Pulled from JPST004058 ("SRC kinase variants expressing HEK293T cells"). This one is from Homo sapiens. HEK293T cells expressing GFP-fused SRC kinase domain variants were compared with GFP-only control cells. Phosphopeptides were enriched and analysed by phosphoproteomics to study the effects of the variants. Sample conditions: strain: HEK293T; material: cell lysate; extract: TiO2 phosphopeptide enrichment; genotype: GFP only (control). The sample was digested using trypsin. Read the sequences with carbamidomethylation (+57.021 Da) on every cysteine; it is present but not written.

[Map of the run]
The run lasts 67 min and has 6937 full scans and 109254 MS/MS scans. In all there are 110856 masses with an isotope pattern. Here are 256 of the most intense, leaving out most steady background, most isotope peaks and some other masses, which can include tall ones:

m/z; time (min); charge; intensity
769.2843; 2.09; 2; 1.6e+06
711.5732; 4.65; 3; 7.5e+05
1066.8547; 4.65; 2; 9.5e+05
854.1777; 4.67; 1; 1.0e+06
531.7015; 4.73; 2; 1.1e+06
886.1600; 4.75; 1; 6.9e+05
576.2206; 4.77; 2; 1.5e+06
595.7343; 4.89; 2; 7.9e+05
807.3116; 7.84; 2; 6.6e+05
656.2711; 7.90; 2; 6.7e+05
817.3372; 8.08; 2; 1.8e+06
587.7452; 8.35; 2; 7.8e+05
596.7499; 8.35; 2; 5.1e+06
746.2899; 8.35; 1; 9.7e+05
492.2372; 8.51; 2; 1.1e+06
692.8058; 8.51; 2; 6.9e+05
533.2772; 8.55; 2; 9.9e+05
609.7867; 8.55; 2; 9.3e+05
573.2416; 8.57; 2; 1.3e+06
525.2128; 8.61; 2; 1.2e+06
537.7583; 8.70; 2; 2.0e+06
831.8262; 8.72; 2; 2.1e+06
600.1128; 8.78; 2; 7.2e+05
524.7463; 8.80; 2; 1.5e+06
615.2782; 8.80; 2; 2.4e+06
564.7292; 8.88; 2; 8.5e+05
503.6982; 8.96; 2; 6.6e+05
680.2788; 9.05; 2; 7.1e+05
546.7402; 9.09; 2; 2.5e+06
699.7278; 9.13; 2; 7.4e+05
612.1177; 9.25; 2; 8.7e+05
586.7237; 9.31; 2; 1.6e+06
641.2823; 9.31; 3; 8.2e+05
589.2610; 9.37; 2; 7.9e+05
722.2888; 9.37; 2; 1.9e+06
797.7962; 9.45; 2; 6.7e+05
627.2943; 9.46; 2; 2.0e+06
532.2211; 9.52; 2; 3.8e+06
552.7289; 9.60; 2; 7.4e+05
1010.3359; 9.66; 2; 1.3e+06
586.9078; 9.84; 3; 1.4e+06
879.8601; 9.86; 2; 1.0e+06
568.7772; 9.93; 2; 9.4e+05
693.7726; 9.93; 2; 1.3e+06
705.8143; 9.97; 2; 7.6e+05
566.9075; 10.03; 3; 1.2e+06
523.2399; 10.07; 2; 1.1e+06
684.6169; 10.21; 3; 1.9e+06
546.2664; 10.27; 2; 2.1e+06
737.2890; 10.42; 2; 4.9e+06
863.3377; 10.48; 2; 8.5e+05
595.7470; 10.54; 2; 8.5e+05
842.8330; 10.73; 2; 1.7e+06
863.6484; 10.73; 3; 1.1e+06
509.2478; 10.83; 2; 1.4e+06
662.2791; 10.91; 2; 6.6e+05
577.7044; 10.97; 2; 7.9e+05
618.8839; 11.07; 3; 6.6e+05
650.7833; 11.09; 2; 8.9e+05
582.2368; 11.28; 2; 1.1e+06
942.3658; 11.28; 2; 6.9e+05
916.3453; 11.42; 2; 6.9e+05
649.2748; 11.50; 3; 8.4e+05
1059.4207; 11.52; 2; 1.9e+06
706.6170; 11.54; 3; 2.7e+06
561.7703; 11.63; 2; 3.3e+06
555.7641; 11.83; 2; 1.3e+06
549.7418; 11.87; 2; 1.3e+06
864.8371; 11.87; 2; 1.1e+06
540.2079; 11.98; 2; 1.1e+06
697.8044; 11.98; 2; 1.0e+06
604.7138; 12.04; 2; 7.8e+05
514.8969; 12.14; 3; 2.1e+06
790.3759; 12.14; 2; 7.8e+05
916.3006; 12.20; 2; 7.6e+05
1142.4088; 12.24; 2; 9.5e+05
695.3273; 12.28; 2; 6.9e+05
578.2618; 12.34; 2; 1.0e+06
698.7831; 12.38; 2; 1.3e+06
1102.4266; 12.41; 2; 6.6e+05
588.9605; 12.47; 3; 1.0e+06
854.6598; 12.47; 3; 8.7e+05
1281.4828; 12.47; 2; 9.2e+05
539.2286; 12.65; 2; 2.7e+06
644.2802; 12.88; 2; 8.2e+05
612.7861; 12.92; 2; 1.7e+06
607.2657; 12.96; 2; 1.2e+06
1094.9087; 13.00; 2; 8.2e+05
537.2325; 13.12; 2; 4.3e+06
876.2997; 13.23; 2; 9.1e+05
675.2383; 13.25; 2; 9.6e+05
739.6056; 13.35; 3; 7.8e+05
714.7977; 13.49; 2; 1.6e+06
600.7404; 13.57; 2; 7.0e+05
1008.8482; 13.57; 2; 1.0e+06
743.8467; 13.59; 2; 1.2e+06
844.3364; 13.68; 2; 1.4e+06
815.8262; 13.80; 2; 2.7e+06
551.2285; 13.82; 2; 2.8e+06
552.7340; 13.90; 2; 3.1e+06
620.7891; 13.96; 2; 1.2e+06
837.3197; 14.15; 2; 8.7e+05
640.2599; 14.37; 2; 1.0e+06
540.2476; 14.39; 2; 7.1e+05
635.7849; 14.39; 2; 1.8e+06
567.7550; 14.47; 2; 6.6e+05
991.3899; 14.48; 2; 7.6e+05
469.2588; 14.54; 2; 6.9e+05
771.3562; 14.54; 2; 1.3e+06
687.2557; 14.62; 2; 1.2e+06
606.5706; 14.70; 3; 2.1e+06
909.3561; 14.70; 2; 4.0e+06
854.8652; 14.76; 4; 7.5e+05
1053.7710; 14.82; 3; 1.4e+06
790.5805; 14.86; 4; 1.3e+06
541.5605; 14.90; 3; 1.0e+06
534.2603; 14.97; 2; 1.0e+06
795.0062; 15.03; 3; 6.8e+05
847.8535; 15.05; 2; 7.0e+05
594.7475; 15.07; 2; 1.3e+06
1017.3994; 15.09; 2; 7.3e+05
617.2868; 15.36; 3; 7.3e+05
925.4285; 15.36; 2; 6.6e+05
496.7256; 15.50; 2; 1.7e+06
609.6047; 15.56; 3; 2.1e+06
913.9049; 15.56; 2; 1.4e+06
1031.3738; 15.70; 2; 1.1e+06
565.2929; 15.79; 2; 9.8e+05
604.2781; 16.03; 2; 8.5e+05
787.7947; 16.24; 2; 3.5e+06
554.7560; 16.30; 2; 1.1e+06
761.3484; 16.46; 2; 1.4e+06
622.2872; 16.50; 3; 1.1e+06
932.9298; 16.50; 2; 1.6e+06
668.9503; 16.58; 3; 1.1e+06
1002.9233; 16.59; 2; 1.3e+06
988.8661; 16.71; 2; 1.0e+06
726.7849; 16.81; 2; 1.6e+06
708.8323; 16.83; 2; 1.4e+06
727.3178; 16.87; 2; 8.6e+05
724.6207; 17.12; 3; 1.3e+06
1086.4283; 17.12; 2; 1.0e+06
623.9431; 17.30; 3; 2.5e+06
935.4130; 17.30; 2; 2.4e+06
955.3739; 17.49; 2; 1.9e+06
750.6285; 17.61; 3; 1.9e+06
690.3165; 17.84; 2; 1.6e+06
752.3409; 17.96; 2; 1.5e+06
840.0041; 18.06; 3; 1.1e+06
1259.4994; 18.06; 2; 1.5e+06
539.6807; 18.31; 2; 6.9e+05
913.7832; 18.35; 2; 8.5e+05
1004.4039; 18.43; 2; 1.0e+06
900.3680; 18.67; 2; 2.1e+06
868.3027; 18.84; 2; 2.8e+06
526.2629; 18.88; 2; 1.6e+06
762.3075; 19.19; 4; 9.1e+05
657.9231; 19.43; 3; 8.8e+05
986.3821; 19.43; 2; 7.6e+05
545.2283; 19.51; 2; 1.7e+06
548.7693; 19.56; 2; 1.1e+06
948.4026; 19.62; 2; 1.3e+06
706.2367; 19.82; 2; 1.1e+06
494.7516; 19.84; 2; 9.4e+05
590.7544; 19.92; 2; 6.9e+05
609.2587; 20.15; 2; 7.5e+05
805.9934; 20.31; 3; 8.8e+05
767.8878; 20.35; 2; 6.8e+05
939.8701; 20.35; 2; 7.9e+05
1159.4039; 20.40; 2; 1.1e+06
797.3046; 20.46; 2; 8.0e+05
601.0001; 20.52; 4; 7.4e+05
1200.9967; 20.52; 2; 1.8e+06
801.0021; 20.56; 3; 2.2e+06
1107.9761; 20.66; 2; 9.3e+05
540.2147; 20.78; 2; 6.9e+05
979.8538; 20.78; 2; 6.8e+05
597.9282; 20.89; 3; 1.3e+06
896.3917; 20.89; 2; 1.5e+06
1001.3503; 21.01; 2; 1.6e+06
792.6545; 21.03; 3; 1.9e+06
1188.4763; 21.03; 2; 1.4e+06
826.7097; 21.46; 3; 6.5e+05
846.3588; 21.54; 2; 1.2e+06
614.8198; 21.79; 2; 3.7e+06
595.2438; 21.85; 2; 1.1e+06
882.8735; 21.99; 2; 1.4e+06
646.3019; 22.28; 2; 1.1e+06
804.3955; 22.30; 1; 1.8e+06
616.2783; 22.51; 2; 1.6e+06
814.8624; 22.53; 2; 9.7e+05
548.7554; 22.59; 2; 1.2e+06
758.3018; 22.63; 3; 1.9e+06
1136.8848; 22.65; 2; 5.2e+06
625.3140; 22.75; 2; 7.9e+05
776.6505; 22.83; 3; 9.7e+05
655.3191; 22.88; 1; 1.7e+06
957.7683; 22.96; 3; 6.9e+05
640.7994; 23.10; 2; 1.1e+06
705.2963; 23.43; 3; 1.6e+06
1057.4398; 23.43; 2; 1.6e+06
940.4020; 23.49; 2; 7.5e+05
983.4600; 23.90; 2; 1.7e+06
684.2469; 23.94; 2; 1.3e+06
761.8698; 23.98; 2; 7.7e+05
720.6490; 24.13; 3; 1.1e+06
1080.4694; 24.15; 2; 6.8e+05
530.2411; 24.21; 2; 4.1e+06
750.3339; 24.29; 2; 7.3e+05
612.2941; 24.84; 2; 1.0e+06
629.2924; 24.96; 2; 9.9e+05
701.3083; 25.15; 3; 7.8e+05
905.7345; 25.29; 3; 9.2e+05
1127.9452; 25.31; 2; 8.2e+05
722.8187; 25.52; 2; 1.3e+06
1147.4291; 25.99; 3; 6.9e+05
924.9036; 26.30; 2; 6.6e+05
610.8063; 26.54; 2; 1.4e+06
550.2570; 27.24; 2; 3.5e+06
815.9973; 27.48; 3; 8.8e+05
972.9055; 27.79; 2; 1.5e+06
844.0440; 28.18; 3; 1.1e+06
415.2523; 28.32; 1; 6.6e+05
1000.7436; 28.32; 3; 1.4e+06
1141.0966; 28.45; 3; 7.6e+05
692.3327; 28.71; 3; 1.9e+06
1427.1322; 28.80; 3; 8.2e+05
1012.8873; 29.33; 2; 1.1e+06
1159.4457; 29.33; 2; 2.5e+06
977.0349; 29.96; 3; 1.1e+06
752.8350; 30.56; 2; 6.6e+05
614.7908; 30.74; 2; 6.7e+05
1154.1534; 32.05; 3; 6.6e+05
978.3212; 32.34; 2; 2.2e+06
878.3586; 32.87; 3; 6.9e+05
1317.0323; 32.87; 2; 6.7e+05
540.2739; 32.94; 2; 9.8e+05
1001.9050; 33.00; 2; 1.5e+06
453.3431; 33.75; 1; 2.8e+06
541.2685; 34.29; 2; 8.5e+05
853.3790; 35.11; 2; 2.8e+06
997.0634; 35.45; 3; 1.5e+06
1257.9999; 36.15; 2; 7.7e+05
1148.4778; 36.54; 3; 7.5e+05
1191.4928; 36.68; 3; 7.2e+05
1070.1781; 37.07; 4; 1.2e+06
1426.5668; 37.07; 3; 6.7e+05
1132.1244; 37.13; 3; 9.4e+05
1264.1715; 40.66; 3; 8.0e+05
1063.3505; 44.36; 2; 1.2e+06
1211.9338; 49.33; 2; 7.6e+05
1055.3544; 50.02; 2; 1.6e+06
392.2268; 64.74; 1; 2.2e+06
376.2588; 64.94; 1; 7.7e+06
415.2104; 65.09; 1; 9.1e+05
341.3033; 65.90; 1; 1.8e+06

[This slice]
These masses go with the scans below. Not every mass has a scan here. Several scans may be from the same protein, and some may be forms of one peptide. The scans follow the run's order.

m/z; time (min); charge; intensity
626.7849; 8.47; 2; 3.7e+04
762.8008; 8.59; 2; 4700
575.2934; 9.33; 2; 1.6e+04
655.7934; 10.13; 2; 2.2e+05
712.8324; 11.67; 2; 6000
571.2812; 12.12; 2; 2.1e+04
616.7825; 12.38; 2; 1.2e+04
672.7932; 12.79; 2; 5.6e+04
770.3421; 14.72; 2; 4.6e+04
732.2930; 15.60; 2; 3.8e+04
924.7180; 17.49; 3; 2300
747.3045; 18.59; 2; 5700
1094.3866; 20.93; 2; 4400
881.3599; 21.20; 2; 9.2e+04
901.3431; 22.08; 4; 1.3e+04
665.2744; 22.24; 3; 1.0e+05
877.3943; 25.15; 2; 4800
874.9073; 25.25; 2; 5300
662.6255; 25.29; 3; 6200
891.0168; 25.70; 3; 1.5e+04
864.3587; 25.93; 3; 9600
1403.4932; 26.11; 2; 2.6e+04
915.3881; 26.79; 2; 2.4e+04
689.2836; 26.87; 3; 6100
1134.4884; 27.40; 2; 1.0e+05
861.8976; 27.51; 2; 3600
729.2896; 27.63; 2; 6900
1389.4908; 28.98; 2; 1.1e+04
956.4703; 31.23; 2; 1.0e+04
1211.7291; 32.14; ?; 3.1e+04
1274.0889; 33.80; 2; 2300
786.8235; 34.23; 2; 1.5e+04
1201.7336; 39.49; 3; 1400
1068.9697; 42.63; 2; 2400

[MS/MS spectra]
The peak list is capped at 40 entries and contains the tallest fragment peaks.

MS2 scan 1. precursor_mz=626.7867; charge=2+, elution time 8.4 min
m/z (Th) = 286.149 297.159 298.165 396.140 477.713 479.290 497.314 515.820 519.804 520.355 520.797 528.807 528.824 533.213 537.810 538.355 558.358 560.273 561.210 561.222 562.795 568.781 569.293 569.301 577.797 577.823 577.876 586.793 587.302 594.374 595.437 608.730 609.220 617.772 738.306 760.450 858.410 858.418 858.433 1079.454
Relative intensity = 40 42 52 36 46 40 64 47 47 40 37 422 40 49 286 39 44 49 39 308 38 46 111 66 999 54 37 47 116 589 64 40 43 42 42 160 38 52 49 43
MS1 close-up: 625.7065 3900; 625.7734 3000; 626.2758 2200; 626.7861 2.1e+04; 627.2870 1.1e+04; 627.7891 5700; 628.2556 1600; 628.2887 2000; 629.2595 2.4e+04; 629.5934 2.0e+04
Assigned peaks: y4 = 497.314, y5 +P = 594.374, y7 +PS(ph) = 858.418, y7-H3PO4 = 760.450, y9-NH3 = 1079.454, b5-H3PO4 = 561.222, parent-H3PO4^2+ = 577.797, parent-H2O^2+ = 617.772
Proposed peptides:
- RAS(ph)PS(ph)PPPKR - high
Source protein: Serine/arginine repetitive matrix protein 1 (SRRM1, Q8IYB3)

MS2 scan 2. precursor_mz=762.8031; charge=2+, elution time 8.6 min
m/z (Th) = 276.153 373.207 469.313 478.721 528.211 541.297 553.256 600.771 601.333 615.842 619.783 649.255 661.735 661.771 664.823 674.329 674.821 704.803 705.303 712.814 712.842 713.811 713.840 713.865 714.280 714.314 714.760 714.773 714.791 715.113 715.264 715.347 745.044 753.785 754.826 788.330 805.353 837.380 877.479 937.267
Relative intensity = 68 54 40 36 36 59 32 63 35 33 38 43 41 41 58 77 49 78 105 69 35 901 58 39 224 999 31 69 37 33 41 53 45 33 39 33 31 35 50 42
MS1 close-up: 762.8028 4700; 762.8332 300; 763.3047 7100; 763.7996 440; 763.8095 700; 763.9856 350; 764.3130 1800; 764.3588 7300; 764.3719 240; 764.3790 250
Assigned peaks: y2 +EK = 276.153, y3 +P = 373.207, y5 +PA = 541.297, y7 +PS(ph) = 805.353, b4 = 553.256, y7-NH3 = 788.330, parent-H3PO4^2+ = 713.811, parent-H2O^2+ = 753.785
Proposed peptides:
- TKS(ph)RS(ph)PS(ph)PAPEK - very low
- T(ph)KSRS(ph)PS(ph)PAPEK - very low
- T(ph)KS(ph)RSPS(ph)PAPEK - very low
Source protein: Serine/arginine repetitive matrix protein 1 (SRRM1, Q8IYB3), if the peptide is right

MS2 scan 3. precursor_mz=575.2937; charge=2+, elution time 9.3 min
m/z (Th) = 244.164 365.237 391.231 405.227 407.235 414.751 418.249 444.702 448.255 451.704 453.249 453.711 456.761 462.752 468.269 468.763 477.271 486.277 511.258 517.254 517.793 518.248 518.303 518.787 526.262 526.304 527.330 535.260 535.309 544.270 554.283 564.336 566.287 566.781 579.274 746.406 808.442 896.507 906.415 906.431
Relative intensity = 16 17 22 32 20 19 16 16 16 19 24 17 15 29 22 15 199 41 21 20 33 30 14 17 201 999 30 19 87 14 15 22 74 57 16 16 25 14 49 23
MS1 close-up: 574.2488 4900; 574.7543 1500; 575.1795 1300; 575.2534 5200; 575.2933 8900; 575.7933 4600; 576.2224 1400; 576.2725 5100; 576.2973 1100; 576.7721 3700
Assigned peaks: y2 +PK = 244.164, b4 = 579.274, b7 +TPE = 906.415, b7^2+ = 453.711, y5-NH3 = 554.283, y8-H3PO4^2+ = 448.255, b7-H3PO4 = 808.442, b7-H2O^2+ = 444.702, b8-H3PO4^2+ = 453.249, parent-H3PO4^2+ = 526.304, parent-H2O^2+ = 566.287, parent-NH3^2+ = 566.781
Proposed peptides:
- RVS(ph)RTPEPK - high
- RVSRT(ph)PEPK - very low
Source protein: Serine/arginine repetitive matrix protein 1 (SRRM1, Q8IYB3)

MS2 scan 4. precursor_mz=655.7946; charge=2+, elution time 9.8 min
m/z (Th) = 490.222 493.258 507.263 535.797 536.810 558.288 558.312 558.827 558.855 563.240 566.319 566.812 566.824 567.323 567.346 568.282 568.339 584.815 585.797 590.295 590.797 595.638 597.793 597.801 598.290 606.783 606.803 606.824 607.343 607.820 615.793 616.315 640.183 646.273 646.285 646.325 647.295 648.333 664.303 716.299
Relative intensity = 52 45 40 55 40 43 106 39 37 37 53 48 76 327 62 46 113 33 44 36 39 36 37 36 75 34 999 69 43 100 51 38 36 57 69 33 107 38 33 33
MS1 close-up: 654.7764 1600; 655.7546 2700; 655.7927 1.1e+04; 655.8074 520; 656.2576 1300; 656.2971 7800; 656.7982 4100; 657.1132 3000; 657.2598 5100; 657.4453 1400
Assigned peaks: y5 = 567.323, y6-H2O = 716.299, b5-H3PO4 = 646.285, parent-H3PO4^2+ = 606.803
Proposed peptides:
- RRS(ph)PS(ph)PPPTR - low
Source protein: Serine/arginine repetitive matrix protein 1 (SRRM1, Q8IYB3), if the peptide is right

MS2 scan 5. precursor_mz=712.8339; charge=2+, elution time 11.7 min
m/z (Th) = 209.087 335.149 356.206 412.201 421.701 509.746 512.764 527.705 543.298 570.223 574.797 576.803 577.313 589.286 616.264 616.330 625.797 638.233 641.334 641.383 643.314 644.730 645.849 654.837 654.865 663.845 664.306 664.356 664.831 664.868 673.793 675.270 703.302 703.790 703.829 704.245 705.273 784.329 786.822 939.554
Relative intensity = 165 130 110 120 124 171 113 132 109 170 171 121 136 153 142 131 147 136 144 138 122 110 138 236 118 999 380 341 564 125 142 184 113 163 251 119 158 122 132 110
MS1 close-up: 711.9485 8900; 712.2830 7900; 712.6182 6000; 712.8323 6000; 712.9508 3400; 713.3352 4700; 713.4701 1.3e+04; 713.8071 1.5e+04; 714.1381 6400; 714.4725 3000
Assigned peaks: y7 = 784.329, y11^2+ = 625.797, b6 = 641.334, y6-H3PO4 = 589.286, y11-H3PO4^2+ = 576.803, parent-H3PO4^2+ = 663.845, parent-H2O^2+ = 703.829
Proposed peptides:
- SSPVNRPSS(ph)ATNK - low
- SSPVNRPS(ph)SATNK - very low
- SSPVNRPSSAT(ph)NK - very low
Source protein: E1A-binding protein p400 (EP400, Q96L91)

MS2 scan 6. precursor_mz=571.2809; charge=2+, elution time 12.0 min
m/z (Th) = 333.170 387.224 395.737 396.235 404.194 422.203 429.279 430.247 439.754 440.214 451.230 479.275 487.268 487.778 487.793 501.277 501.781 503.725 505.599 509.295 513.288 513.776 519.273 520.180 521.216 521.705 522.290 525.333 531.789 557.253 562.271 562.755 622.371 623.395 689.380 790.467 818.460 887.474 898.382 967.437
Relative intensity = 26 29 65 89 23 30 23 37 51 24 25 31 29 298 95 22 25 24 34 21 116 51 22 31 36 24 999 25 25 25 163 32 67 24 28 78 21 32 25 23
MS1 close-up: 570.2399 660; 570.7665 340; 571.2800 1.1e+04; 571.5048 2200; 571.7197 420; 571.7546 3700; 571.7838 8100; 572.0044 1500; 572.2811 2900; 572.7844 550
Assigned peaks: y5 = 622.371, y7 +PA = 790.467, y7^2+ = 395.737, y9^2+ +PS = 487.778, b5 = 520.180, b9 = 967.437, y7-NH3^2+ = 387.224, y8-H2O^2+ = 430.247, b5-H3PO4 = 422.203, parent-H3PO4^2+ = 522.290, parent-H2O^2+ = 562.271
Proposed peptides:
- S(ph)PSPAPPPRR - moderate
- SPS(ph)PAPPPRR - very low
Source protein: Serine/arginine repetitive matrix protein 1 (SRRM1, Q8IYB3)

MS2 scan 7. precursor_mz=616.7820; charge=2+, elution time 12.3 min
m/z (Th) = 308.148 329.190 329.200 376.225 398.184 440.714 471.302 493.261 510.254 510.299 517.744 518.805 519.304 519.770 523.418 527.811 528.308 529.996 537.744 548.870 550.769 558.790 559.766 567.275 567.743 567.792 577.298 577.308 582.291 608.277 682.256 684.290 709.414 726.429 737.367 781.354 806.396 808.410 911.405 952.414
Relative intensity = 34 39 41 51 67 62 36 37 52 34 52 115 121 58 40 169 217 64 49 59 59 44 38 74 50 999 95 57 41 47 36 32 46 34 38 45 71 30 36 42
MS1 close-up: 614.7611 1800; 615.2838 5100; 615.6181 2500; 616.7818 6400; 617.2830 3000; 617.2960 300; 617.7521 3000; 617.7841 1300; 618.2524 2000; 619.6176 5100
Assigned peaks: y3 +PGR = 329.190, b4 = 471.302, b6 +S(ph)V = 737.367, b7-H3PO4 = 806.396, parent-H3PO4^2+ = 567.792, parent-NH3^2+ = 608.277
Proposed peptides:
- KSRVS(ph)VS(ph)PGR - low
- KS(ph)RVSVS(ph)PGR - low
Source protein: Serine/arginine repetitive matrix protein 1 (SRRM1, Q8IYB3)

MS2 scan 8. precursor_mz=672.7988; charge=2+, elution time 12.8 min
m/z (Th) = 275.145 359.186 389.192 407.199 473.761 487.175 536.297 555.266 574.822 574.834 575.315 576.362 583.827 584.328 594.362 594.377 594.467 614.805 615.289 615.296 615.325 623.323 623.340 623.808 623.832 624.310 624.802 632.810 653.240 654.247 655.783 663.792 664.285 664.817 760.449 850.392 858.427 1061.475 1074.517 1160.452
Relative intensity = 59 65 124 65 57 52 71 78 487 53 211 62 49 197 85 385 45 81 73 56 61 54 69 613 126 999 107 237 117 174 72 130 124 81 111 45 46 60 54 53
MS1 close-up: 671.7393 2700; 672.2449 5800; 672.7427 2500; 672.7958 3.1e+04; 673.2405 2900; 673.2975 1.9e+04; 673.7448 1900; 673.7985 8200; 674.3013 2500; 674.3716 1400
Assigned peaks: y5 = 594.377, y7 +PS(ph) = 858.427, b3 +RYS(ph) = 487.175, y7-H3PO4 = 760.449, b3-H3PO4 = 389.192, b5-H3PO4 = 653.240, parent-H3PO4^2+ = 623.808, parent-H2O^2+ = 663.792, parent-NH3^2+ = 664.285
Proposed peptides:
- RYS(ph)PS(ph)PPPKR - low
Source protein: Serine/arginine repetitive matrix protein 1 (SRRM1, Q8IYB3), if the peptide is right

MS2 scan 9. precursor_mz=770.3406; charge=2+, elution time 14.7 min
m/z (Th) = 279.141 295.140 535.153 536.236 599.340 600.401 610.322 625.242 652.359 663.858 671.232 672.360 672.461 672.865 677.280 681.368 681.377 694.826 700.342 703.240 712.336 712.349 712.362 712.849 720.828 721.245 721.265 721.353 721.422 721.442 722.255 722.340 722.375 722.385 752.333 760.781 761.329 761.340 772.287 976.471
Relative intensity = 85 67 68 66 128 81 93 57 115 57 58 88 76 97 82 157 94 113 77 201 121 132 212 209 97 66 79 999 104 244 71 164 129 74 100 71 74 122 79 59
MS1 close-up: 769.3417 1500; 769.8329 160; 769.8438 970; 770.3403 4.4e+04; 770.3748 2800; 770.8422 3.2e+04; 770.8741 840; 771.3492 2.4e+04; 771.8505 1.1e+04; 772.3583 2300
Assigned peaks: y6 = 721.442, y11-H2O^2+ = 677.280, b3-H2O = 279.141, b7-H3PO4 = 721.265, parent-H3PO4^2+ = 721.353, parent-H2O^2+ = 761.340
Proposed peptides:
- APQTS(ph)SS(ph)PPPVRR - very low
- APQTSS(ph)S(ph)PPPVRR - very low
- APQT(ph)SSS(ph)PPPVRR - very low
Source protein: Serine/arginine repetitive matrix protein 1 (SRRM1, Q8IYB3), if the peptide is right

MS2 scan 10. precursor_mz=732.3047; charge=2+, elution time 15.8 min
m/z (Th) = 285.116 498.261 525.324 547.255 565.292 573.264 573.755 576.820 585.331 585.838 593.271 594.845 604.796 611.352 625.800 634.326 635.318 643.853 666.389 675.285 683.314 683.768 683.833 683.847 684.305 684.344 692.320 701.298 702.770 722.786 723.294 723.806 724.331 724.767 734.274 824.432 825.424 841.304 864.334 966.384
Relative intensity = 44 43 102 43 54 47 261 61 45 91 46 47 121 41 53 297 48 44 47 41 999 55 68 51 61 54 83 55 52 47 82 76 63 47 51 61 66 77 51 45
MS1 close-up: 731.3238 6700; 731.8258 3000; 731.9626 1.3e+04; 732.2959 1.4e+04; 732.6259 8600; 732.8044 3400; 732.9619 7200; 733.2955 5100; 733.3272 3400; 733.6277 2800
Assigned peaks: y4 = 525.324, y5 +S(ph) = 692.320, y5-NH3 = 675.285, b7-H3PO4 = 841.304, parent-H3PO4^2+ = 683.314, parent-H2O^2+ = 723.294
Proposed peptides:
- RLS(ph)PS(ph)AS(ph)PPRR - low
Source protein: Serine/arginine repetitive matrix protein 1 (SRRM1, Q8IYB3), if the peptide is right

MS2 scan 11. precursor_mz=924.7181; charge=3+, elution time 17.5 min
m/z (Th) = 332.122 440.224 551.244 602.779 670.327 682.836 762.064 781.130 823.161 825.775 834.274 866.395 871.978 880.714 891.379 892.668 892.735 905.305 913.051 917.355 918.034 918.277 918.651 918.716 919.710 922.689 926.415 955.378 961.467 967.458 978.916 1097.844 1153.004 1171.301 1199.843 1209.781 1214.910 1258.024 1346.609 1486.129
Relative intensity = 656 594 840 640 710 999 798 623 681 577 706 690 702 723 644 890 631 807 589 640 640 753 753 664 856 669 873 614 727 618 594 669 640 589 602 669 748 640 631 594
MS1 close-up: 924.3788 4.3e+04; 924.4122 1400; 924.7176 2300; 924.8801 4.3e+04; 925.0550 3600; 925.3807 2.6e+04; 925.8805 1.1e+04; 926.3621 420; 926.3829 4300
Assigned peaks: y16^2+ = 866.395, y23^2+ = 1258.024, parent-H2O^3+ = 918.716
Proposed peptides:
- EQLS(ph)ETEGSGEDEPGNDPSETTQKK - very low
- EQLSET(ph)EGSGEDEPGNDPSETTQKK - very low
- EQLSETEGSGEDEPGNDPS(ph)ETTQKK - very low
- EQLSETEGS(ph)GEDEPGNDPSETTQKK - very low
Source protein: Ubiquitin carboxyl-terminal hydrolase 4 (USP4, Q13107), if the peptide is right

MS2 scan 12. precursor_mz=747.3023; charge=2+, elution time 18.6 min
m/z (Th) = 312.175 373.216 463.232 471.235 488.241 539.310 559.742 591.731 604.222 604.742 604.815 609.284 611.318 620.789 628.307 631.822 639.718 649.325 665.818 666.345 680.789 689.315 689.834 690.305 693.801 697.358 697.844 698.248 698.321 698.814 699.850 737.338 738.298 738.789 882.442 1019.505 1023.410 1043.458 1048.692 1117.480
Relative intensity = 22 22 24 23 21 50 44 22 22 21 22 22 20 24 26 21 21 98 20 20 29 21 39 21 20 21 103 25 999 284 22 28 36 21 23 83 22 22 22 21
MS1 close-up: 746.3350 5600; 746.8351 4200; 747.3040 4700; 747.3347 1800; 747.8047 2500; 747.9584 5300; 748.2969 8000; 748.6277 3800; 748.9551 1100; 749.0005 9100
Assigned peaks: y3 +TPR = 373.216, y4 +D = 488.241, b8-H3PO4 = 1023.410, parent-H3PO4^2+ = 698.321, parent-H2O^2+ = 738.298, parent-NH3^2+ = 738.789
Proposed peptides:
- RRS(ph)MS(ph)IDDTPR - low
Source protein: Dedicator of cytokinesis protein 7 (DOCK7, Q96N67), if the peptide is right

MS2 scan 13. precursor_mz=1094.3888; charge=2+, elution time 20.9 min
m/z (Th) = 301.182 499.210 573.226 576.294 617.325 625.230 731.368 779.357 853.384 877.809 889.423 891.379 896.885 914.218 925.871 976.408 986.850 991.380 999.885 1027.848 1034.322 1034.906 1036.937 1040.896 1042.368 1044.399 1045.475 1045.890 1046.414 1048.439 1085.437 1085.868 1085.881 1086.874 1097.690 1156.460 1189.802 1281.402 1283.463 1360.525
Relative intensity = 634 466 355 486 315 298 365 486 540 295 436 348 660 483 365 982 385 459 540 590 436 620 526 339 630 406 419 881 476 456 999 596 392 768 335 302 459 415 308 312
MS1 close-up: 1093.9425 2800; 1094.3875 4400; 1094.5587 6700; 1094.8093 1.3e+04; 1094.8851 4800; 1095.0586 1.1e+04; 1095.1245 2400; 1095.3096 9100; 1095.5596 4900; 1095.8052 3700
Assigned peaks: y8 = 1034.322, y10 +SC = 1281.402, y16^2+ = 986.850, b11 = 1283.463, y17-NH3^2+ = 1042.368, b5-H2O = 499.210, b9-H2O = 976.408, parent-NH3^2+ = 1085.868
Proposed peptides:
- SQSDVDFQSCES(ph)CSNSDR - very low
- SQSDVDFQSCESCS(ph)NSDR - very low
- SQSDVDFQSCESCSNS(ph)DR - very low
Source protein: Ubiquitin carboxyl-terminal hydrolase 33 (USP33, Q8TEY7), if the peptide is right

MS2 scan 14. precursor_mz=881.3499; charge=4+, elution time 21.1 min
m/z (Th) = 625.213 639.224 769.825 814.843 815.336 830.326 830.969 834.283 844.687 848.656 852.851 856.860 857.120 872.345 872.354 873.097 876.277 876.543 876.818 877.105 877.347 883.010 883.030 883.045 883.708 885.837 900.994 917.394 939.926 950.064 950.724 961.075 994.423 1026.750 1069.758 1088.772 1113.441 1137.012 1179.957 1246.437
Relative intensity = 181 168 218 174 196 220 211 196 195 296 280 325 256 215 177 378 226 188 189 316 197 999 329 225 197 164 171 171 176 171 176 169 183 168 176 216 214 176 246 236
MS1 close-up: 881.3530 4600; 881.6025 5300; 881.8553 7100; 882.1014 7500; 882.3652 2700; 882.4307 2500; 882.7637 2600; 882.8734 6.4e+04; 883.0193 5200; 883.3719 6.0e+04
Assigned peaks: y24^3+ = 950.064, y26^3+ +TE = 1026.750, y27^3+ +E = 1069.758, parent-H3PO4^4+ = 856.860, parent-NH3^4+ = 877.105
Proposed peptides:
- EGEETEGSEEDDKENDKTEEM(ox)PNDS(ph)VLENK - very low
- EGEETEGS(ph)EEDDKENDKTEEM(ox)PNDSVLENK - very low
- EGEET(ph)EGSEEDDKENDKTEEM(ox)PNDSVLENK - very low
Source protein: Nuclear autoantigenic sperm protein (NASP, P49321), if the peptide is right

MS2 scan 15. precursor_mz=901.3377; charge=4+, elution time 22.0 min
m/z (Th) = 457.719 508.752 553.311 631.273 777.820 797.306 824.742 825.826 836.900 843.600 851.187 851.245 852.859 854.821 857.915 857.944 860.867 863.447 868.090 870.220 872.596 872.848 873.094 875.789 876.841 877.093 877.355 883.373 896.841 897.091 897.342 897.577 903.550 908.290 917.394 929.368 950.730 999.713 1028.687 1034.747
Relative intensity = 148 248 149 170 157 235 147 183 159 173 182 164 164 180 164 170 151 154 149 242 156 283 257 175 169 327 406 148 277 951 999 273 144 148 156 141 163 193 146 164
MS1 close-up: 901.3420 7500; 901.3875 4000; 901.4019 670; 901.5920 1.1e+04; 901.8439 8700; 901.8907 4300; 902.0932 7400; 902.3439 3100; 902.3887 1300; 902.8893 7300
Assigned peaks: y28^4+ = 854.821, parent-H3PO4^4+ = 876.841, parent-H2O^4+ = 896.841, parent-NH3^4+ = 897.091, parent-H3PO4^4+ iso1 = 877.093, parent-NH3^4+ iso1 = 897.342
Proposed peptides:
- EGEETEGS(ph)EEDDKENDKTEEM(ox)PNDS(ph)VLENK - very low
- EGEET(ph)EGSEEDDKENDKTEEM(ox)PNDS(ph)VLENK - very low
- EGEETEGSEEDDKENDKT(ph)EEM(ox)PNDS(ph)VLENK - very low
Source protein: Nuclear autoantigenic sperm protein (NASP, P49321), if the peptide is right

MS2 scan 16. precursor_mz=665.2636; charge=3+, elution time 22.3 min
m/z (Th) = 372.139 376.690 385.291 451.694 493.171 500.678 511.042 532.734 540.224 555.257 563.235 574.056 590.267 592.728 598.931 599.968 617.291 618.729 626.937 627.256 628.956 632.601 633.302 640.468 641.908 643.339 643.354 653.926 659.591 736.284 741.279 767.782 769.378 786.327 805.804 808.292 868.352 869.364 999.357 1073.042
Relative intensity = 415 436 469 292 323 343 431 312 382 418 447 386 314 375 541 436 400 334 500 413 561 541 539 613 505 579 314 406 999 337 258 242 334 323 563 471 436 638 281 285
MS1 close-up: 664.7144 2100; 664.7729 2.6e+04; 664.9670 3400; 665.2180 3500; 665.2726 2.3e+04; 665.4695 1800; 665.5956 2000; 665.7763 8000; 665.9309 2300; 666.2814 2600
Assigned peaks: y5 = 643.339, y10^2+ = 627.256, b6 = 741.279, b8 +EE = 999.357, b10^2+ +QG = 592.728, y7-H3PO4 = 769.378, parent-H3PO4^3+ = 632.601, parent-NH3^3+ = 659.591
Proposed peptides:
- RSS(ph)LCGEEQGS(ph)PEELR - low
- RS(ph)SLCGEEQGS(ph)PEELR - low
Source protein: Kinesin-like protein KIF7 (KIF7, Q2M1P5)

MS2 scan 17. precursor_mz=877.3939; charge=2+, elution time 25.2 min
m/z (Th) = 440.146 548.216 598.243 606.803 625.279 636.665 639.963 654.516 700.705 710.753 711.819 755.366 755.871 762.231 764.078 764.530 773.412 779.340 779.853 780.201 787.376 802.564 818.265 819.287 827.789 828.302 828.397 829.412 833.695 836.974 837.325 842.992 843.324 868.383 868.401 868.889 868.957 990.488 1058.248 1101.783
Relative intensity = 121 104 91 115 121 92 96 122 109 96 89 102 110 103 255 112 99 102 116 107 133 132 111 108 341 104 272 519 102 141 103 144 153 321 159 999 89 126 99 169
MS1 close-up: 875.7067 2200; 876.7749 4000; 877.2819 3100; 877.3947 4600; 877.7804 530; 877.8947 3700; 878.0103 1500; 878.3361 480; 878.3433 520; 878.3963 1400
Assigned peaks: y7 = 868.383, y13^2+ = 755.366, b8-H2O = 868.401, parent-H3PO4^2+ = 828.397, parent-NH3^2+ = 868.889, y13^2+ iso1 = 755.871
Proposed peptides:
- EDNTVVDIGSS(ph)PERR - low
- EDNTVVDIGS(ph)SPERR - very low
Source protein: Zinc finger protein 875 (ZNF875, P10072), if the peptide is right

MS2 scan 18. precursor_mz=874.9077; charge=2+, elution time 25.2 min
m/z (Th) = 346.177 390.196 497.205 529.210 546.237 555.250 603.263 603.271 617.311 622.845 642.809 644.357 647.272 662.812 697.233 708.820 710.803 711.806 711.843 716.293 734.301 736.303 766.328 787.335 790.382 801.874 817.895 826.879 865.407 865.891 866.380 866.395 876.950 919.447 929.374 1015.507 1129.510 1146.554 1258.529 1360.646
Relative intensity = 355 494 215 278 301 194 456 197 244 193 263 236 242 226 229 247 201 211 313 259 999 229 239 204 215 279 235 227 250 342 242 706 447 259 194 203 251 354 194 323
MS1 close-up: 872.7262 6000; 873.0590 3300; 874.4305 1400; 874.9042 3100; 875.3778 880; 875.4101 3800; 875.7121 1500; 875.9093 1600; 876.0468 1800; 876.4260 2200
Assigned peaks: y3 +ENK = 390.196, y9 = 1015.507, y10 +M = 1146.554, b5 = 603.263, b6 +M = 734.301, y10-NH3 = 1129.510, b6-H2O = 716.293, b13-NH3^2+ = 736.303, parent-H2O^2+ = 865.891, parent-NH3^2+ = 866.395
Proposed peptides:
- DKTEEMPNDSVLENK - low
Source protein: Nuclear autoantigenic sperm protein (NASP, P49321), if the peptide is right

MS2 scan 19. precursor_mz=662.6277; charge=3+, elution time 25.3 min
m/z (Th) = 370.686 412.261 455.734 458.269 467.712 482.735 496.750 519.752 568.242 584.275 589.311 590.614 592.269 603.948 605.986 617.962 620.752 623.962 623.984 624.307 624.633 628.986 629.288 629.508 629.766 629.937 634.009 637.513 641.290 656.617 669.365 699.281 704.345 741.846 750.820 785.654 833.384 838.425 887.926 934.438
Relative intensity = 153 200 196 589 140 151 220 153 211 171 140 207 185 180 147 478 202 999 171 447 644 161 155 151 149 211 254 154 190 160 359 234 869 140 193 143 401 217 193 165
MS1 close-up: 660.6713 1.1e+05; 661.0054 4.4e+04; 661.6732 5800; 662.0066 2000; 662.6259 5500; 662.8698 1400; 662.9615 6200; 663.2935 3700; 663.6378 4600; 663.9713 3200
Assigned peaks: y4 = 458.269, y5 +M = 589.311, y6 +D = 704.345, y7 +E = 833.384, y8 +T = 934.438, y8^2+ = 467.712, b4 = 412.261, b6 +QE = 669.365, b12^2+ = 699.281, b10-H2O^2+ = 568.242, parent-H2O^3+ = 656.617
Proposed peptides:
- RLAAQESS(ph)ETEDMSVPR - low
- RLAAQES(ph)SETEDMSVPR - low
Source protein: WASH complex subunit 2A (WASHC2A, Q641Q2)

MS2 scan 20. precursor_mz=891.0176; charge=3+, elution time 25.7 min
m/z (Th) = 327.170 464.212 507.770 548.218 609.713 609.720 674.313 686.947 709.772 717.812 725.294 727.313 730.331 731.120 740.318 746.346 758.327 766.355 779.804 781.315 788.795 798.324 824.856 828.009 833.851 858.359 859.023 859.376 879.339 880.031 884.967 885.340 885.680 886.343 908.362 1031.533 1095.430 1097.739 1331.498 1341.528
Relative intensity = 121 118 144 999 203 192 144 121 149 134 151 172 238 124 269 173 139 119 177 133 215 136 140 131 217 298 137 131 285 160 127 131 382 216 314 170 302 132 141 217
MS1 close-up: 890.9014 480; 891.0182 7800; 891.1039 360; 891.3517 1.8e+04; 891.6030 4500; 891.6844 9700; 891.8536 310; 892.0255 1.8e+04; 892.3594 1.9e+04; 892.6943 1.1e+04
Assigned peaks: y6 = 730.331, y9 +PTS(ph) = 1095.430, y9^2+ = 548.218, y13^2+ = 727.313, b6 = 725.294, b10^2+ = 609.713, b11 +I = 1331.498, b12^2+ +S = 709.772, b14^2+ +GT = 788.795, b8-H3PO4 = 908.362, b14-H2O^2+ = 779.804, parent-H3PO4^3+ = 858.359, parent-NH3^3+ = 885.340, parent-NH3^3+ iso1 = 885.680
Proposed peptides:
- S(ph)RSLSNS(ph)NPDISGTPTS(ph)PDDEVR - very low
- SRS(ph)LSNS(ph)NPDISGTPTS(ph)PDDEVR - very low
- SRSLS(ph)NS(ph)NPDISGTPTS(ph)PDDEVR - very low
- S(ph)RSLS(ph)NSNPDISGTPTS(ph)PDDEVR - very low
Source protein: Dedicator of cytokinesis protein 7 (DOCK7, Q96N67), if the peptide is right

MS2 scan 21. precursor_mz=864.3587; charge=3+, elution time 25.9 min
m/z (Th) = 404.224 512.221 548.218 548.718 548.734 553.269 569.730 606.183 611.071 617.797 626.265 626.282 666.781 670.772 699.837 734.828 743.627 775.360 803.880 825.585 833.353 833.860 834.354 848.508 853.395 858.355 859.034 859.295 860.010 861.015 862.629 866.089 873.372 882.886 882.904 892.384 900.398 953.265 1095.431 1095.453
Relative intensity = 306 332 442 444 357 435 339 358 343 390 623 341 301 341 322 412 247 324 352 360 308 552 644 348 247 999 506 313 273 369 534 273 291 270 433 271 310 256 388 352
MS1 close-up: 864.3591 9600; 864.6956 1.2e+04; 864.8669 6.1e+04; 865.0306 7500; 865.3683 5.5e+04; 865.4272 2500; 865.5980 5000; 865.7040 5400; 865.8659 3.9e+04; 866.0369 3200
Assigned peaks: y9 = 1095.431, y9^2+ = 548.218, y12^2+ +SGT = 670.772, y15^2+ +PDI = 833.353, b9^2+ = 512.221, b10^2+ +D = 569.730, b11^2+ +I = 626.265, y8-H3PO4 = 900.398, b14-H3PO4^2+ = 699.837, parent-H2O^3+ = 858.355, y9^2+ iso1 = 548.718, y15^2+ iso1 = 833.860
Proposed peptides:
- SRSLSNS(ph)NPDISGTPTS(ph)PDDEVR - very low
- SRSLS(ph)NSNPDISGTPTS(ph)PDDEVR - very low
- SRS(ph)LSNSNPDISGTPTS(ph)PDDEVR - very low
- S(ph)RSLSNSNPDISGTPTS(ph)PDDEVR - very low
Source protein: Dedicator of cytokinesis protein 7 (DOCK7, Q96N67)

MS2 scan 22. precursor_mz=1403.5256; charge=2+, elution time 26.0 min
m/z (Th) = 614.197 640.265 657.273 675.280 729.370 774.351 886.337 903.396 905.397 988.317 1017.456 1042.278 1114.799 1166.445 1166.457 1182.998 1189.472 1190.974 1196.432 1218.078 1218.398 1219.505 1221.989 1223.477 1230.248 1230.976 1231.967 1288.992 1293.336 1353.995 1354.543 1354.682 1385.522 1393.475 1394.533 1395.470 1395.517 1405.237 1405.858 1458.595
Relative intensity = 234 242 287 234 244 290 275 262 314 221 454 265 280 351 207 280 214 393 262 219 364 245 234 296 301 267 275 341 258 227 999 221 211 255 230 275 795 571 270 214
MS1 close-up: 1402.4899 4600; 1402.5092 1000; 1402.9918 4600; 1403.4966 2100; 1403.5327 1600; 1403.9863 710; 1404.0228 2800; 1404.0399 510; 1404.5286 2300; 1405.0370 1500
Assigned peaks: y8 = 988.317, y10 +ET = 1218.398, y20^2+ = 1166.457, y21^2+ +E = 1230.976, b6 = 675.280, b7 +V = 774.351, b8 +E = 903.396, b6-H2O = 657.273, parent-H3PO4^2+ = 1354.543, parent-H2O^2+ = 1394.533
Proposed peptides:
- TEDESLVENNDNIDETEGS(ph)EEDDK - high
Source protein: a variant or close relative of Nuclear autoantigenic sperm protein (NASP, P49321)

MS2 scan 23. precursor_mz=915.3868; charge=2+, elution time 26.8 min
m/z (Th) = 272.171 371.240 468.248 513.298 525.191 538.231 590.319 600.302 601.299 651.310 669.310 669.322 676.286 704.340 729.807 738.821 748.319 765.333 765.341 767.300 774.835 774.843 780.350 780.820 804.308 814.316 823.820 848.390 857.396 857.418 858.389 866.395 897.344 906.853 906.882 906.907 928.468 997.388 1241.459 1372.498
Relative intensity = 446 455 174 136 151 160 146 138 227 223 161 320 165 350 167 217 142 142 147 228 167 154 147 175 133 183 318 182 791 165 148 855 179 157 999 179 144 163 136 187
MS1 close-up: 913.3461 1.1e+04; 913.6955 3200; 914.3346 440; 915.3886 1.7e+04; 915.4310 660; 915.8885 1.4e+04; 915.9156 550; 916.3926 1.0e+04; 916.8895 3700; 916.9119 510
Assigned peaks: y2 +PR = 272.171, y3 +V = 371.240, y6 +DMS = 704.340, b6 = 600.302, b7 +S(ph) = 767.300, b9 +ET = 997.388, b11 +ED = 1241.459, b12 +M = 1372.498, y13-H3PO4^2+ = 738.821, y14-H2O^2+ = 814.316, b7-H3PO4 = 669.322, parent-H3PO4^2+ = 866.395
Proposed peptides:
- LAAQESS(ph)ETEDMSVPR - low
- LAAQES(ph)SETEDMSVPR - very low
- LAAQESSET(ph)EDMSVPR - very low
Source protein: WASH complex subunit 2A (WASHC2A, Q641Q2)

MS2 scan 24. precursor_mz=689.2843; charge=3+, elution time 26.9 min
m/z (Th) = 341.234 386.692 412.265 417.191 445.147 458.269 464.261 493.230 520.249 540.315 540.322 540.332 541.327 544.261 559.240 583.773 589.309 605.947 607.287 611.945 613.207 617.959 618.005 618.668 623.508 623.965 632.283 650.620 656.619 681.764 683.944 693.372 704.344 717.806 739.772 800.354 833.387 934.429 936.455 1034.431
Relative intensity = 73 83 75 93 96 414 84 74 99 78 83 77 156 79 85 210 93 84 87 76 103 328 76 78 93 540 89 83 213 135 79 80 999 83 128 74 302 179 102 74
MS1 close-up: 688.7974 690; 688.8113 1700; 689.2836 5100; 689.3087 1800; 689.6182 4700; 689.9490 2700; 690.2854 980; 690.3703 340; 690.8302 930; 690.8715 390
Assigned peaks: y4 = 458.269, y5 +M = 589.309, y6 +D = 704.344, y7 +E = 833.387, y7^2+ = 417.191, y8 +T = 934.429, b3 +RLA = 341.234, b4 +A = 412.265, b5 +Q = 540.322, b11^2+ = 681.764, b9-H3PO4 = 1034.431, parent-H3PO4^3+ = 656.619
Proposed peptides:
- RLAAQES(ph)S(ph)ETEDMSVPR - very high
Source protein: WASH complex subunit 2A (WASHC2A, Q641Q2)

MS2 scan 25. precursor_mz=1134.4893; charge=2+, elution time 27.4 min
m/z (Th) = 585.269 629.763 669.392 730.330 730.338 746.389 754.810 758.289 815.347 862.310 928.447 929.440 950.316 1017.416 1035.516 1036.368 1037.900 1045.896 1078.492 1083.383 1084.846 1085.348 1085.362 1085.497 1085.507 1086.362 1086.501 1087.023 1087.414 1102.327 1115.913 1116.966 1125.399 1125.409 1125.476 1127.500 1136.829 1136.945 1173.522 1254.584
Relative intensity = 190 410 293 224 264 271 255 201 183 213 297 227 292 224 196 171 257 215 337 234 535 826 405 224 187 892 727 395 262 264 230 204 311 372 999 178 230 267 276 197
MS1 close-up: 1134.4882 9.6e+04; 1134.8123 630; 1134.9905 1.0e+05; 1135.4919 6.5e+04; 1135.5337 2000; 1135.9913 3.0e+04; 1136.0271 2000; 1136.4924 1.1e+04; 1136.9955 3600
Assigned peaks: y6 = 730.338, y11 = 1173.522, b8 = 815.347, b9 +I = 928.447, b6-H2O = 585.269, parent-H3PO4^2+ = 1085.497, parent-H2O^2+ = 1125.476
Proposed peptides:
- SLSNSNPDIS(ph)GTPTSPDDEVR - very low
- SLSNSNPDISGTPTS(ph)PDDEVR - very low
- SLSNSNPDISGT(ph)PTSPDDEVR - very low
Source protein: Dedicator of cytokinesis protein 7 (DOCK7, Q96N67), if the peptide is right

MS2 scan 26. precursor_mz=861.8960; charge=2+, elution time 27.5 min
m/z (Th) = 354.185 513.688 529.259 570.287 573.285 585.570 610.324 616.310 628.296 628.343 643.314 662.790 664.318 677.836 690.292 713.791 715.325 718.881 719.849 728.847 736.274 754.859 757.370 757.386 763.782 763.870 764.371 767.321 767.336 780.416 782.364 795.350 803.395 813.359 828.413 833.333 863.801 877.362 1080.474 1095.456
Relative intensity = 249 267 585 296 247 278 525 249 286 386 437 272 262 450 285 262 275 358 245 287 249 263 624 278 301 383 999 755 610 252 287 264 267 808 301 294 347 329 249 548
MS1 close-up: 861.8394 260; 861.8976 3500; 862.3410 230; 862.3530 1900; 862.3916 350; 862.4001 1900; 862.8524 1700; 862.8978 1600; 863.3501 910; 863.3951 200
Assigned peaks: y7 = 767.321, y11 = 1095.456, b6 = 529.259, b8 +VE = 757.370, b9 +A = 828.413, y9-H2O = 877.362
Proposed peptides:
- AAVEGTVEAGATVESTAC - high
Source protein: Nuclear autoantigenic sperm protein (NASP, P49321)

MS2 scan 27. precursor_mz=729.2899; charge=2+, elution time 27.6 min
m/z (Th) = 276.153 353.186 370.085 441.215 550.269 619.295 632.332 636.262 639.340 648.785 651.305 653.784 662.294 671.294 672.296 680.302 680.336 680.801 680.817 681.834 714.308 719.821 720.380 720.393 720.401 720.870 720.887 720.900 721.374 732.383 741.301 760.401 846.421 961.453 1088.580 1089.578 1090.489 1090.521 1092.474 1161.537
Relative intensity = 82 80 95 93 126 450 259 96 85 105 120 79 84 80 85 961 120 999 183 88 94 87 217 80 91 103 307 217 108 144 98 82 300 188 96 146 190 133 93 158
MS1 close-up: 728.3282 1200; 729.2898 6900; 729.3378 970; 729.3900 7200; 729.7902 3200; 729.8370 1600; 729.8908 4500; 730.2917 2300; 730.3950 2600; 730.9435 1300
Assigned peaks: y2 +EK = 276.153, y5 +DDL = 619.295, y6 +L = 732.383, y7 +N = 846.421, y8 +D = 961.453, y9 +E = 1090.489, y10 +A = 1161.537, b7-H3PO4 = 741.301, parent-H3PO4^2+ = 680.302, parent-H3PO4^2+ iso1 = 680.801
Proposed peptides:
- S(ph)EAEDNLDDLEK - very high
Source protein: Serine/arginine repetitive matrix protein 1 (SRRM1, Q8IYB3)

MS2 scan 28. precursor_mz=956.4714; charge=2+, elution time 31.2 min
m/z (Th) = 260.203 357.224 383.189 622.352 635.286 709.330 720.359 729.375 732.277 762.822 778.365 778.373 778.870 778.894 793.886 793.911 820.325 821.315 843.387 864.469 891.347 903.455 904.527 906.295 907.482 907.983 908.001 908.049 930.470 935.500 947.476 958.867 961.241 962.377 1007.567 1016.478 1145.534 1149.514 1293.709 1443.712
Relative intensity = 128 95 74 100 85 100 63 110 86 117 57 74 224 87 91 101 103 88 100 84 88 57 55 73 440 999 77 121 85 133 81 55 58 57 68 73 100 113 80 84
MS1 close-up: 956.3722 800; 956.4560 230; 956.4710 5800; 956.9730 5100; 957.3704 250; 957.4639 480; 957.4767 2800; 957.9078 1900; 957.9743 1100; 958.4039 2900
Assigned peaks: y8 = 864.469, y9 +A = 935.500, y14^2+ = 778.365, b10 = 1149.514, y14-H3PO4^2+ = 729.375, y15-H3PO4^2+ = 793.911, b6-H3PO4 = 622.352, parent-H3PO4^2+ = 907.482, parent-H2O^2+ = 947.476
Proposed peptides:
- VKEPS(ph)VQEATSTSDILK - high
Source protein: Serine/arginine repetitive matrix protein 1 (SRRM1, Q8IYB3)

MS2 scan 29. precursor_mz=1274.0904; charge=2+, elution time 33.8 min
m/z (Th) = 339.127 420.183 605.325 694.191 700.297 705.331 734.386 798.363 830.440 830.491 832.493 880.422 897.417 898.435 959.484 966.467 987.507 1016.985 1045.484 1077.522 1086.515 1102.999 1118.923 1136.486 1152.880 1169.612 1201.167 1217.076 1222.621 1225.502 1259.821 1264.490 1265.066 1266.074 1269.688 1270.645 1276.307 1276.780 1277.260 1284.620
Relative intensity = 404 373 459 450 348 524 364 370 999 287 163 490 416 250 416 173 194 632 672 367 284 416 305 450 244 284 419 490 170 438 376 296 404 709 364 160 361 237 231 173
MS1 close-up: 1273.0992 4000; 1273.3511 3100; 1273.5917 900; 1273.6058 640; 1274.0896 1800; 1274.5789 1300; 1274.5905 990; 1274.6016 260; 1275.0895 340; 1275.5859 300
Assigned peaks: y5 = 605.325, y7 +PQ = 830.440, y8 +E = 959.484, y10 +PI = 1169.612, y11 +T = 1270.645, y18^2+ = 1016.985, y19^2+ +G = 1045.484, y20^2+ +N(deam) = 1102.999, parent-H2O^2+ = 1265.066
Proposed peptides:
- DGAVN(deam)GPS(ph)VVGDQTPIEPQTSIER - low
- DGAVNGPS(ph)VVGDQTPIEPQTSIER at M+1 - very low
- DGAVNGPSVVGDQT(ph)PIEPQTSIER at M+1 - very low
Source protein: Nuclear autoantigenic sperm protein (NASP, P49321), if the peptide is right

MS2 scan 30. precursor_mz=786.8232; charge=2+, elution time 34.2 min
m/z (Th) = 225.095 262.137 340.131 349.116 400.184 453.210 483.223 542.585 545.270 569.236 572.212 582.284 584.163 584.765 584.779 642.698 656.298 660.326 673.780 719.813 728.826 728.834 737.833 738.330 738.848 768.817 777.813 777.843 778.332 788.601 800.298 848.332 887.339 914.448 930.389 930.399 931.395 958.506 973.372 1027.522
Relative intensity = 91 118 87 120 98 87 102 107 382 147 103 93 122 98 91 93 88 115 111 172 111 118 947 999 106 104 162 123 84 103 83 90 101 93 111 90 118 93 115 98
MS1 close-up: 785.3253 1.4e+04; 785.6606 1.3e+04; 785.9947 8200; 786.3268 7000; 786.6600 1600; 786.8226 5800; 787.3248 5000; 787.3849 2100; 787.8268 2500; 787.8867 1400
Assigned peaks: y2 +DK = 262.137, y4 +PW = 545.270, y8 = 973.372, b2 +HS = 225.095, b3 +D = 340.131, b4 +L = 453.210, b9-H3PO4 = 930.399, parent-H3PO4^2+ = 737.833, parent-H2O^2+ = 777.813, parent-H3PO4^2+ iso1 = 738.330
Proposed peptides:
- HSDLFSSSS(ph)PWDK - low
- HSDLFS(ph)SSSPWDK - very low
- HSDLFSSS(ph)SPWDK - very low
- HSDLFSS(ph)SSPWDK - very low
Source protein: WASH complex subunit 2A (WASHC2A, Q641Q2) (or a close relative)

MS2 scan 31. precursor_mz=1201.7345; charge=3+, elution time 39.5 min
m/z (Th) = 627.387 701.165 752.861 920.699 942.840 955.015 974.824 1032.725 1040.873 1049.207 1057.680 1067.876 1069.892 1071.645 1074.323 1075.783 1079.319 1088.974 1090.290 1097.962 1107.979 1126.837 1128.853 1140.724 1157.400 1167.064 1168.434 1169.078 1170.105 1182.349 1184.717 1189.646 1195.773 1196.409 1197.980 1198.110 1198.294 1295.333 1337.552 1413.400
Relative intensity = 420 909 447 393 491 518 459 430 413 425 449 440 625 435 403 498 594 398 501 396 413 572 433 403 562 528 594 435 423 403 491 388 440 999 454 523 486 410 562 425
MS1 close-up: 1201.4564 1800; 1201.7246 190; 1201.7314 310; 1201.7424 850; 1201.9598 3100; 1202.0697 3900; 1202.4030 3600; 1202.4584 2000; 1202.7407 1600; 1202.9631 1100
Assigned peaks: b6 = 701.165, parent-H3PO4^3+ = 1169.078
Proposed peptides:
- S(ph)DDTSDDDFMEEGGEEDGGSDGMGGDGS(ph)EFLQR - very low
- SDDTSDDDFMEEGGEEDGGS(ph)DGMGGDGS(ph)EFLQR - very low
- SDDTS(ph)DDDFMEEGGEEDGGSDGMGGDGS(ph)EFLQR - very low
Source protein: Protein HEXIM1 (HEXIM1, O94992), if the peptide is right

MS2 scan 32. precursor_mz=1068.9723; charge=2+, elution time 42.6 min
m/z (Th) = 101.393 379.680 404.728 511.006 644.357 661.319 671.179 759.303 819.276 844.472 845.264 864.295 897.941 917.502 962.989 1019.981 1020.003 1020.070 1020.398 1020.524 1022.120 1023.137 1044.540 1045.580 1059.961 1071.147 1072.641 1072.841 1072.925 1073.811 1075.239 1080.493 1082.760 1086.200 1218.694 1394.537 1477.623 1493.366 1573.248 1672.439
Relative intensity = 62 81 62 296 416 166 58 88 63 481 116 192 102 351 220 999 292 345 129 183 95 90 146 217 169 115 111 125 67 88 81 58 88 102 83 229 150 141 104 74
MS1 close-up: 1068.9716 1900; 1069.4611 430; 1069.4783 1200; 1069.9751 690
Assigned peaks: y5 = 644.357, y7 +TV = 844.472, y9 +EA = 1044.540, b12 = 1394.537, parent-H3PO4^2+ = 1019.981, parent-H2O^2+ = 1059.961
Proposed peptides:
- KS(ph)STVS(ph)EDVEATVPMLQR - very low
- KSS(ph)TVS(ph)EDVEATVPMLQR - very low
- KSST(ph)VS(ph)EDVEATVPMLQR - very low
- KS(ph)S(ph)TVSEDVEATVPMLQR - very low
Source protein: Volume-regulated anion channel subunit LRRC8A (LRRC8A, Q8IWT6), if the peptide is right

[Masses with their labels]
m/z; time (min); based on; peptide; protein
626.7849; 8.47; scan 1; RAS(ph)PS(ph)PPPKR; SRRM1
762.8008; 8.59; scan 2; TKS(ph)RS(ph)PS(ph)PAPEK (only a guess); SRRM1, if the peptide is right
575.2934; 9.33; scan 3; RVS(ph)RTPEPK (site uncertain); SRRM1
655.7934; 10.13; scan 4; RRS(ph)PS(ph)PPPTR (uncertain); SRRM1, if the peptide is right
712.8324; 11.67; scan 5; SSPVNRPSS(ph)ATNK (site uncertain); EP400
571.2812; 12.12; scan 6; S(ph)PSPAPPPRR (site uncertain); SRRM1
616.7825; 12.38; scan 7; KSRVS(ph)VS(ph)PGR (site uncertain); SRRM1
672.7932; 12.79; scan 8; RYS(ph)PS(ph)PPPKR (uncertain); SRRM1, if the peptide is right
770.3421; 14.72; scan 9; APQTS(ph)SS(ph)PPPVRR (only a guess); SRRM1, if the peptide is right
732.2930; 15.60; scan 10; RLS(ph)PS(ph)AS(ph)PPRR (only a guess); SRRM1, if the peptide is right
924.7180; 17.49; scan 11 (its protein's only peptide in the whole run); EQLS(ph)ETEGSGEDEPGNDPSETTQKK (only a guess); USP4, if the peptide is right (rests on one peptide)
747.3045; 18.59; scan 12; RRS(ph)MS(ph)IDDTPR (uncertain); DOCK7, if the peptide is right
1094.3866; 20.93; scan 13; SQSDVDFQSCES(ph)CSNSDR (only a guess); USP33, if the peptide is right
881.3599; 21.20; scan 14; EGEETEGSEEDDKENDKTEEM(ox)PNDS(ph)VLENK (only a guess); NASP, if the peptide is right
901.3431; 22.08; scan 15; EGEETEGS(ph)EEDDKENDKTEEM(ox)PNDS(ph)VLENK (only a guess); NASP, if the peptide is right
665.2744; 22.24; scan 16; RSS(ph)LCGEEQGS(ph)PEELR (site uncertain); KIF7
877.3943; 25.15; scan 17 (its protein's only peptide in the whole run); EDNTVVDIGSS(ph)PERR (only a guess); ZNF875, if the peptide is right (rests on one peptide)
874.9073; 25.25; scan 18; DKTEEMPNDSVLENK (uncertain); NASP, if the peptide is right
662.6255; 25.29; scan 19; RLAAQESS(ph)ETEDMSVPR (site uncertain); WASHC2A
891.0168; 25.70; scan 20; S(ph)RSLSNS(ph)NPDISGTPTS(ph)PDDEVR (only a guess); DOCK7, if the peptide is right
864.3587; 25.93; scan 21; SRSLSNS(ph)NPDISGTPTS(ph)PDDEVR (site uncertain); DOCK7
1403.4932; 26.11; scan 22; TEDESLVENNDNIDETEGS(ph)EEDDK; a variant or close relative of NASP
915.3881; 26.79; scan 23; LAAQESS(ph)ETEDMSVPR (site uncertain); WASHC2A
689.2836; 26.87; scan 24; RLAAQES(ph)S(ph)ETEDMSVPR; WASHC2A
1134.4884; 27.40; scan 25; SLSNSNPDIS(ph)GTPTSPDDEVR (only a guess); DOCK7, if the peptide is right
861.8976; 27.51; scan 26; AAVEGTVEAGATVESTAC; NASP
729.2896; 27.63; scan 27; S(ph)EAEDNLDDLEK; SRRM1
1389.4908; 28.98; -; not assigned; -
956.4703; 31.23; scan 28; VKEPS(ph)VQEATSTSDILK; SRRM1
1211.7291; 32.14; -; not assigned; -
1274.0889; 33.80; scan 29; DGAVN(deam)GPS(ph)VVGDQTPIEPQTSIER (only a guess); NASP, if the peptide is right
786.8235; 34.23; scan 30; HSDLFSSSS(ph)PWDK (site uncertain); WASHC2A (or a close relative)
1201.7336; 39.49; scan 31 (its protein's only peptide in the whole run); S(ph)DDTSDDDFMEEGGEEDGGSDGMGGDGS(ph)EFLQR (only a guess); HEXIM1, if the peptide is right (rests on one peptide)
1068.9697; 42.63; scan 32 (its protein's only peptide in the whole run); KS(ph)STVS(ph)EDVEATVPMLQR (only a guess); LRRC8A, if the peptide is right (rests on one peptide)

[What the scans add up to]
- Scans 1, 3, 6, 7, 27 and 28: 6 peptides of Serine/arginine repetitive matrix protein 1 (SRRM1, Q8IYB3). These scans cover residues 230-246, 425-434, 560-569, 624-633, 723-731 and 874-885 of its 904 residues. Scans 2, 4, 8, 9 and 10 may belong here too.
- Scans 19, 23, 24 and 30: 3 peptides of WASH complex subunit 2A (WASHC2A, Q641Q2). These scans cover residues 779-791 and 1047-1063 of its 1341 residues. 1 of the peptides could also come from a close relative.
- Scans 22 and 26: 2 peptides of Nuclear autoantigenic sperm protein (NASP, P49321) or of its close relatives. Scans 14, 15, 18 and 29 may belong here too.